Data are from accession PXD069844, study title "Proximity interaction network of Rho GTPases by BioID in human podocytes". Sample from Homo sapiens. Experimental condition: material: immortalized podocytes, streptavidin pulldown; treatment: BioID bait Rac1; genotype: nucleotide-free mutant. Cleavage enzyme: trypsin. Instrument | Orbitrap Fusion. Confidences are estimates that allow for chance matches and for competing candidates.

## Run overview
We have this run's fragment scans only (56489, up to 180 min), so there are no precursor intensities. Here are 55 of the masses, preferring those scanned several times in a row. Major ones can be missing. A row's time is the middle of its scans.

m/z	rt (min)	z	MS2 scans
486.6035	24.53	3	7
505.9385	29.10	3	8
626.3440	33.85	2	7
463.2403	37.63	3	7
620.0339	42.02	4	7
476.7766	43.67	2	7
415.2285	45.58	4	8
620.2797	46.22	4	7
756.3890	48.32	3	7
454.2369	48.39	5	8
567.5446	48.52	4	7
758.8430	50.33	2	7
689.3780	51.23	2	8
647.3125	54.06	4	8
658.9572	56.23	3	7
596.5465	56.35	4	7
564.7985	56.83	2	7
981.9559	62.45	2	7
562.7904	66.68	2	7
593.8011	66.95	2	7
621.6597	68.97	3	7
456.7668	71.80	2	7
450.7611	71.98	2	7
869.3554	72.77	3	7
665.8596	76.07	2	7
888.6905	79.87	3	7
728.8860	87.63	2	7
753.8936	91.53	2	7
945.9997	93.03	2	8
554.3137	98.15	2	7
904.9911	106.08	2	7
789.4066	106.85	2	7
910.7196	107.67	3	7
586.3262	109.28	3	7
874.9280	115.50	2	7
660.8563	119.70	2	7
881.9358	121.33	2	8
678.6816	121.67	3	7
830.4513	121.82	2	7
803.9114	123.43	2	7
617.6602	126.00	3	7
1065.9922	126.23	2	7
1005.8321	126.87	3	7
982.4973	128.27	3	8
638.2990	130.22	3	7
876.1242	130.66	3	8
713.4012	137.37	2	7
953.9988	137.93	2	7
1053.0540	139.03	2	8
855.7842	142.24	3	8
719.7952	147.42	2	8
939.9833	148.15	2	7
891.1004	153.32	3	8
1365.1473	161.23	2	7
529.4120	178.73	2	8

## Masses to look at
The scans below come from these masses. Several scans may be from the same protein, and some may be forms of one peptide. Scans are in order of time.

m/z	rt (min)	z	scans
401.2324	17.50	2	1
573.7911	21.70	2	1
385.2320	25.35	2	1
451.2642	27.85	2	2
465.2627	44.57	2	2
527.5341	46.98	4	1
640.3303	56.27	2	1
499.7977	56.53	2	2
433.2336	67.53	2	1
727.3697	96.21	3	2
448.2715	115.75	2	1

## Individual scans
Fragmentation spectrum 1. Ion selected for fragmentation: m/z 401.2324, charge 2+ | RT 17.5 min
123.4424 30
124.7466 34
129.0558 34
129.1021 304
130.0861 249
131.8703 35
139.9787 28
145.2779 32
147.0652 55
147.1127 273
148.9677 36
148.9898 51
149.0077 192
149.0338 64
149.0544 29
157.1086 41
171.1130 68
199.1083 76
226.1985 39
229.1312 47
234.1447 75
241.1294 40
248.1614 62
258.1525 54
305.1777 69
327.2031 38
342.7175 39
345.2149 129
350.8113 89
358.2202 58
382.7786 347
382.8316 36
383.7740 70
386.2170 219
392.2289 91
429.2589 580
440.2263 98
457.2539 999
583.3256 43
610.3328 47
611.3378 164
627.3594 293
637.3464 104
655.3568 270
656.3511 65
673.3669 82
Assigned peaks: [(147.1127, "y1 +K"), (248.1614, "y2 +T"), (345.2149, "y3 +P"), (386.2170, "b3 +RTQ"), (457.2539, "b4 +A"), (229.1312, "b4++"), (655.3568, "b6 +PT"), (129.1021, "y1-H2O"), (130.0861, "y1-NH3"), (327.2031, "y3-H2O"), (241.1294, "b2-NH3"), (440.2263, "b4-NH3"), (637.3464, "b6-H2O"), (358.2202, "a3"), (429.2589, "a4"), (627.3594, "a6"), (392.2289, "p-H2O++"), (171.1130, "int. PT-CO"), (199.1083, "int. PT")]
Possible identities: {"RTQAPTK": "very strong"}

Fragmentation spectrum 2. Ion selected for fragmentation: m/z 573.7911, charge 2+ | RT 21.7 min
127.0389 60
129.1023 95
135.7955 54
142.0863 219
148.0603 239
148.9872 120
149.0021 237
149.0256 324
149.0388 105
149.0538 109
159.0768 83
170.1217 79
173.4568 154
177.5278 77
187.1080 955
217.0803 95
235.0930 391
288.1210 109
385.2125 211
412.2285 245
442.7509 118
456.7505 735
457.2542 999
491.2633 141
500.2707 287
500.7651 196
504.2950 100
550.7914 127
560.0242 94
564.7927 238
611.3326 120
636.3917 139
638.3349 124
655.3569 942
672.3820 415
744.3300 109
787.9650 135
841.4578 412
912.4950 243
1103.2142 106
Assigned peaks: [(148.0603, "y1 +E"), (235.0930, "y2 +S"), (457.2542, "b4"), (655.3569, "b6 +PT"), (841.4578, "b7 +K(+58.01)"), (912.4950, "b8 +A"), (456.7505, "b8++"), (500.2707, "b9++ +S"), (217.0803, "y2-H2O"), (288.1210, "y3-H2O"), (638.3349, "b6-NH3"), (412.2285, "b7-H2O++"), (491.2633, "b9-H2O++"), (564.7927, "p-H2O++"), (159.0768, "int. AS"), (385.2125, "int. PTK(+58.01)")]
Possible identities: {"RTQAPTK(+58.01)ASE": "moderate"}

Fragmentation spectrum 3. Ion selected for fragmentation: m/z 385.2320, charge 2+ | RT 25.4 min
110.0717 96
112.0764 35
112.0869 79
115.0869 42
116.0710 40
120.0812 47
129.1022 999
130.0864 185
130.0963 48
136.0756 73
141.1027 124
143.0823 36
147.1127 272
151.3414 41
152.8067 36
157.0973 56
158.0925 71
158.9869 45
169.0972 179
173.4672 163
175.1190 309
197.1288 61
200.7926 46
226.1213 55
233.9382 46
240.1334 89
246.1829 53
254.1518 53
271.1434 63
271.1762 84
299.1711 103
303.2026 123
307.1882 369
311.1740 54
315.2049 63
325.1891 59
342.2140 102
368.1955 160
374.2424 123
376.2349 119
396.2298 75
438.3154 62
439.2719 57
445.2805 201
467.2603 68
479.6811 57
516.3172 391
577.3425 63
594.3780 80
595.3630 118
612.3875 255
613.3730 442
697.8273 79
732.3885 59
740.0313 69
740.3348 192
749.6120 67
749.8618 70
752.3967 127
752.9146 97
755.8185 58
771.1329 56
Assigned peaks: [(147.1127, "y1 +K"), (246.1829, "y2 +V"), (303.2026, "y3 +G"), (374.2424, "y4 +A"), (445.2805, "y5 +A"), (516.3172, "y6 +A"), (613.3730, "y7 +P"), (307.1882, "y7++"), (157.0973, "b1 +(+27.99)-K"), (254.1518, "b2 +P"), (325.1891, "b3 +A"), (396.2298, "b4 +A"), (467.2603, "b5 +A"), (130.0864, "y1-NH3"), (129.1022, "a1"), (439.2719, "a5"), (376.2349, "p-H2O++"), (115.0869, "int. AA-CO"), (141.1027, "int. PA-CO"), (143.0823, "int. AA"), (169.0972, "int. PA"), (240.1334, "int. PAA"), (271.1434, "int. AAAG"), (299.1711, "int. AAGV"), (311.1740, "int. PAAA"), (368.1955, "int. PAAAG")]
Possible identities: {"(+27.99)-KPAAAGVK": "strong"}

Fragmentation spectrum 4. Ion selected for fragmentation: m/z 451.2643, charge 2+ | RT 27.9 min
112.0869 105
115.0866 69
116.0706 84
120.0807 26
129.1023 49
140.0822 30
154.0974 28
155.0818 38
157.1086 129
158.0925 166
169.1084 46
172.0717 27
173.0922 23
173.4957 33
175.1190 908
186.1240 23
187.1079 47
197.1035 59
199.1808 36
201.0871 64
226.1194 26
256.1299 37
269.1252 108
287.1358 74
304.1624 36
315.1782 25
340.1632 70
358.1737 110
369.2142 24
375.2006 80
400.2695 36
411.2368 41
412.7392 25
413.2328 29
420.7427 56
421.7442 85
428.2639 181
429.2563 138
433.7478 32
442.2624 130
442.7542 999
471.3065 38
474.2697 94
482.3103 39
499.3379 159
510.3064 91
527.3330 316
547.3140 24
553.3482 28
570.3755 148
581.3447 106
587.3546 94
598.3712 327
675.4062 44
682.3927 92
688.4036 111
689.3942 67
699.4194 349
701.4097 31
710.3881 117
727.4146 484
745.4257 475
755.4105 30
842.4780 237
Assigned peaks: [(175.1190, "y1 +R"), (304.1624, "y2 +E"), (375.2006, "y3 +A"), (474.2697, "y4 +V"), (587.3546, "y5 +L"), (688.4036, "y6 +T"), (745.4257, "y7 +G"), (315.1782, "b3 +RGT"), (428.2639, "b4 +L"), (527.3330, "b5 +V"), (598.3712, "b6 +A"), (727.4146, "b7 +E"), (157.1086, "y1-H2O"), (158.0925, "y1-NH3"), (287.1358, "y2-NH3"), (358.1737, "y3-NH3"), (197.1035, "b2-NH3"), (411.2368, "b4-NH3"), (510.3064, "b5-NH3"), (581.3447, "b6-NH3"), (710.3881, "b7-NH3"), (400.2695, "a4"), (499.3379, "a5"), (570.3755, "a6"), (699.4194, "a7"), (442.2624, "p-H2O++"), (442.7542, "p-NH3++"), (173.0922, "int. AE-CO"), (201.0871, "int. AE"), (112.0869, "imm. R-NH3")]
Possible identities: {"RGTLVAER": "very strong"}

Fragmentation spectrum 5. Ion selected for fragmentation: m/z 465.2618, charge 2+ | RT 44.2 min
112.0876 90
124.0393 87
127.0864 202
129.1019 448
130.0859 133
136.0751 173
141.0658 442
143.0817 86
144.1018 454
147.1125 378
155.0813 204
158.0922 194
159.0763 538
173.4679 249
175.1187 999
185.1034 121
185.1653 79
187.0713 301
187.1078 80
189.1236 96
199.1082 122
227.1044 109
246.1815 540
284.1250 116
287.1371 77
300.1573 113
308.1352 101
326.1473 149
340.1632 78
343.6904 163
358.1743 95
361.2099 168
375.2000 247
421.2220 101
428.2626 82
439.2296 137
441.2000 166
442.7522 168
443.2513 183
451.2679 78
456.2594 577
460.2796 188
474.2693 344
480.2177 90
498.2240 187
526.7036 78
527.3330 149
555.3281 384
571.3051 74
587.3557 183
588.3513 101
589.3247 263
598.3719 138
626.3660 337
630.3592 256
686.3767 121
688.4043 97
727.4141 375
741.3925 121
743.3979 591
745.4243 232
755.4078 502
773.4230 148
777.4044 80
Against scan 4, the neutral mass is about 28.00 Da heavier. Shared peaks include scan 4's y1, y3, y4, y5, y6 and y7. Shifted by that mass: scan 4's b4 to 456.2594, b5 to 555.3281, b6 to 626.3660, b7 to 755.4078.
Assigned peaks: [(175.1187, "y1 +R"), (375.2000, "y3 +AE"), (474.2693, "y4 +V"), (587.3557, "y5 +L"), (688.4043, "y6 +T"), (745.4243, "y7 +G"), (185.1034, "b1 +(+27.99)-R"), (456.2594, "b4 +GTL"), (555.3281, "b5 +V"), (626.3660, "b6 +A"), (755.4078, "b7 +E"), (158.0922, "y1-NH3"), (287.1371, "y2-NH3"), (358.1743, "y3-NH3"), (727.4141, "y7-H2O"), (326.1473, "b3-NH3"), (439.2296, "b4-NH3"), (428.2626, "a4"), (527.3330, "a5"), (598.3719, "a6"), (300.1573, "int. VAE"), (112.0876, "imm. R-NH3")]
Possible identities: {"(+27.99)-RGTLVAER": "strong"}

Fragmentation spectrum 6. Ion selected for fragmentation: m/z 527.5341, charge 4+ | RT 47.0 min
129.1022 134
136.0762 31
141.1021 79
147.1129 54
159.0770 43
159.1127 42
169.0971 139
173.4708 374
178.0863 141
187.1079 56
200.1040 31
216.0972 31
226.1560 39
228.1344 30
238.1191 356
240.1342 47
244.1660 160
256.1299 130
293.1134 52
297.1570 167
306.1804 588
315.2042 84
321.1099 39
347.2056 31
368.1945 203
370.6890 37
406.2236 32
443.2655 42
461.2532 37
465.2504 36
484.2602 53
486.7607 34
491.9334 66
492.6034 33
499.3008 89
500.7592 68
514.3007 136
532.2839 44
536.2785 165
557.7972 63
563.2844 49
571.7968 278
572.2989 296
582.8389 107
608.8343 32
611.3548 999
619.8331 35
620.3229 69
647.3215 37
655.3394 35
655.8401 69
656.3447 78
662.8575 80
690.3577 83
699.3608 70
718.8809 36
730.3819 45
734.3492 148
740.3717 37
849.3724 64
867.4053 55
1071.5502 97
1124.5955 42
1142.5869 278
Assigned peaks: [(147.1129, "y1 +K"), (244.1660, "y2 +P"), (315.2042, "y3 +A"), (443.2655, "y4 +Q"), (514.3007, "y5 +A"), (611.3548, "y6 +P"), (306.1804, "y6++"), (730.3819, "b6"), (500.7592, "b9++ +AQA"), (1071.5502, "b10 +A"), (536.2785, "b10++"), (1142.5869, "b11 +A"), (571.7968, "b11++"), (620.3229, "b12++ +P"), (655.8401, "b13++ +A"), (699.3608, "b14++ +S"), (129.1022, "y1-H2O"), (226.1560, "y2-H2O"), (347.2056, "y7-NH3++"), (297.1570, "b3-H2O"), (563.2844, "b11-NH3++"), (690.3577, "b14-H2O++"), (141.1021, "int. AP-CO"), (159.0770, "int. AS"), (159.1127, "int. SV-CO"), (169.0971, "int. AP"), (187.1079, "int. SV"), (200.1040, "int. AQ"), (238.1191, "int. PAS-H2O"), (240.1342, "int. AAP"), (256.1299, "int. PAS"), (368.1945, "int. PAQA"), (465.2504, "int. PAQAP"), (572.2989, "b11++ isotope"), (656.3447, "b13++ isotope")]
Possible identities: {"AKDQTK(+58.01)AQAAAPASVPAQAPK": "weak", "AK(+58.01)DQTKAQAAAPASVPAQAPK": "very weak"}
Too few site-determining ions to place the modification firmly.

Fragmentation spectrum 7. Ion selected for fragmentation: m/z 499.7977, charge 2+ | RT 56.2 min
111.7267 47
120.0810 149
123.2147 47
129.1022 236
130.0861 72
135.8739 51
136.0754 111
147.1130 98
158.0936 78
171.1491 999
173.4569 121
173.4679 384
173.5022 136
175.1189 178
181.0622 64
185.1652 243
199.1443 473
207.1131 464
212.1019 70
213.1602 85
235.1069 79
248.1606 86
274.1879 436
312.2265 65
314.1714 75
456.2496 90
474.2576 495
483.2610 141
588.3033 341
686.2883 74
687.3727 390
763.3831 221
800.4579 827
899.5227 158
Assigned peaks: [(147.1130, "y1 +K"), (248.1606, "y2 +T"), (474.2576, "y4 +PE"), (588.3033, "y5 +N"), (687.3727, "y6 +V"), (800.4579, "y7 +I"), (899.5227, "y8 +V"), (199.1443, "b2 +VV"), (312.2265, "b3 +I"), (129.1022, "y1-H2O"), (130.0861, "y1-NH3"), (456.2496, "y4-H2O"), (171.1491, "a2"), (185.1652, "int. VI-CO"), (212.1019, "int. NP"), (213.1602, "int. VI")]
Possible identities: {"VVIVNPETK": "very strong"}

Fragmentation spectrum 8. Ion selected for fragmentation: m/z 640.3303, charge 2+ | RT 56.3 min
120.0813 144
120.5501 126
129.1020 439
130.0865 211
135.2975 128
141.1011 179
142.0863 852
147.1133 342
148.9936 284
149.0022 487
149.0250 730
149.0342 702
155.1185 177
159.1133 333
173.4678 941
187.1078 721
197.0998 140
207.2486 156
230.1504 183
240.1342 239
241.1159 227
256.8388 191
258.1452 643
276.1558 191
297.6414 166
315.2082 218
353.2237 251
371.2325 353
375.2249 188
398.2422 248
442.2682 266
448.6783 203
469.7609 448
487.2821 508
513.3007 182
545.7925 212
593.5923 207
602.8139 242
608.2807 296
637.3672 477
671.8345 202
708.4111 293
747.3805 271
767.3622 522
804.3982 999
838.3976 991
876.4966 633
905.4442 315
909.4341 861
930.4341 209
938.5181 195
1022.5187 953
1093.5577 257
Assigned peaks: [(147.1133, "y1 +K"), (276.1558, "y2 +E"), (375.2249, "y3 +V"), (767.3622, "y7"), (838.3976, "y8 +A"), (909.4341, "y9 +A"), (1022.5187, "y10 +L"), (1093.5577, "y11 +A"), (258.1452, "b2 +K(+58.01)A"), (371.2325, "b3 +L"), (442.2682, "b4 +A"), (513.3007, "b5 +A"), (905.4442, "b9"), (129.1020, "y1-H2O"), (130.0865, "y1-NH3"), (240.1342, "b2-H2O"), (241.1159, "b2-NH3"), (353.2237, "b3-H2O"), (159.1133, "a1"), (230.1504, "a2")]
Possible identities: {"K(+58.01)ALAAGGYDVEK": "moderate"}

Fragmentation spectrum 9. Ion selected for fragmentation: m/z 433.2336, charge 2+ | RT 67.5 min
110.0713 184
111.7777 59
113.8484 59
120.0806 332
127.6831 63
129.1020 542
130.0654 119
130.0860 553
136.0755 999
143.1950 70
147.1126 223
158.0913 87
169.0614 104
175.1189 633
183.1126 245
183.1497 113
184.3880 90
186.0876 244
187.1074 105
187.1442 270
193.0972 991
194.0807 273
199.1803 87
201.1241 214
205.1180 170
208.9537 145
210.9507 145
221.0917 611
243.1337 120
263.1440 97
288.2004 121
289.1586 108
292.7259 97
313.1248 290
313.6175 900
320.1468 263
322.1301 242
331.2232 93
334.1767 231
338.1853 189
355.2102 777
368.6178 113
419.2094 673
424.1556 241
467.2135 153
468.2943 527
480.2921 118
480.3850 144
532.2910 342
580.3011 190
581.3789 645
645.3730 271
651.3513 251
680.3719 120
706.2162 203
Assigned peaks: [(175.1189, "y1 +R"), (419.2094, "y3 +PM(+15.99)"), (532.2910, "y4 +L"), (645.3730, "y5 +L"), (221.0917, "b2 +GY"), (334.1767, "b3 +L"), (158.0913, "y1-NH3"), (355.2102, "y3-CH4SO"), (468.2943, "y4-CH4SO"), (581.3789, "y5-CH4SO"), (193.0972, "a2"), (136.0755, "imm. Y")]
Possible identities: {"GYLLPM(+15.99)R": "strong"}

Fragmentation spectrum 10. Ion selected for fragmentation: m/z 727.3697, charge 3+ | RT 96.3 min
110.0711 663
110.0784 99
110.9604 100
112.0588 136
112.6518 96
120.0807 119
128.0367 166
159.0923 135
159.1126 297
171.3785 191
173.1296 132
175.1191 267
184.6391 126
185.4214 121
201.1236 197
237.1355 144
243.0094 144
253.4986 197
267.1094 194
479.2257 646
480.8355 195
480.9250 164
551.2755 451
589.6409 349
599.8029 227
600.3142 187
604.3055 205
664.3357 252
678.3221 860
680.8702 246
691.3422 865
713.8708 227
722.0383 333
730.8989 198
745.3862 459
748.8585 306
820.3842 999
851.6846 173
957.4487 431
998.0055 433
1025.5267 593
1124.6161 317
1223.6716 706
Assigned peaks: [(175.1191, "y1 +R"), (604.3055, "y6"), (691.3422, "y7 +S"), (820.3842, "y8 +E"), (957.4487, "y9 +H"), (479.2257, "y9++"), (748.8585, "y14++"), (1025.5267, "b9"), (1124.6161, "b10 +V"), (1223.6716, "b11 +V"), (680.8702, "b12++ +H"), (745.3862, "b13++ +E"), (159.1126, "a2"), (173.1296, "int. SL-CO"), (201.1236, "int. SL"), (237.1355, "int. VH"), (267.1094, "int. HE"), (110.0711, "imm. H")]
Possible identities: {"SVIDLRPEDVVHESGSLGDR": "strong"}

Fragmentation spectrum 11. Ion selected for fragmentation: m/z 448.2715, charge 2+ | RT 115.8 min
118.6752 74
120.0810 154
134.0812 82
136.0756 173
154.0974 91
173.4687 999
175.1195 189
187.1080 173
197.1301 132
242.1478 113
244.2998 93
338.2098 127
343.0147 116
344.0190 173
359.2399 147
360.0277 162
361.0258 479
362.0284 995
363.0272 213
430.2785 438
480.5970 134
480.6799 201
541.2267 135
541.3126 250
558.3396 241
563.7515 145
Assigned peaks: [(175.1195, "y1 +R"), (359.2399, "y3 +AL"), (430.2785, "y4 +A"), (558.3396, "y5 +Q"), (338.2098, "b3 +(-17.03)-QLL"), (541.3126, "y5-NH3"), (197.1301, "a2")]
Possible identities: {"(-17.03)-QLLQAALR": "very strong"}

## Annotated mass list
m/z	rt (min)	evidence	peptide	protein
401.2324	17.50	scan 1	RTQAPTK	RPL29
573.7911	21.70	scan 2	RTQAPTK(+58.01)ASE (uncertain)	RPL29, if the peptide is right
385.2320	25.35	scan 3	(+27.99)-KPAAAGVK	H1-5
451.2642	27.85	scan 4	RGTLVAER	CORO1B
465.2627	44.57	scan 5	(+27.99)-RGTLVAER	CORO1B
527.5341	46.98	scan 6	AKDQTK(+58.01)AQAAAPASVPAQAPK (uncertain)	RPL29, if the peptide is right
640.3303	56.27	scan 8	K(+58.01)ALAAGGYDVEK (uncertain)	H1-5, if the peptide is right
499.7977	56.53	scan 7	VVIVNPETK	DIP2B
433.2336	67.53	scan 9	GYLLPM(+15.99)R	SYTL4
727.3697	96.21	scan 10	SVIDLRPEDVVHESGSLGDR	SYTL4
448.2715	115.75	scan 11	(-17.03)-QLLQAALR	CC2D1A

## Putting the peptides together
- Scans 9 and 10: 2 peptides of Synaptotagmin-like protein 4 (SYTL4, Q96C24). These scans cover residues 274-293 and 553-559 of its 671 residues.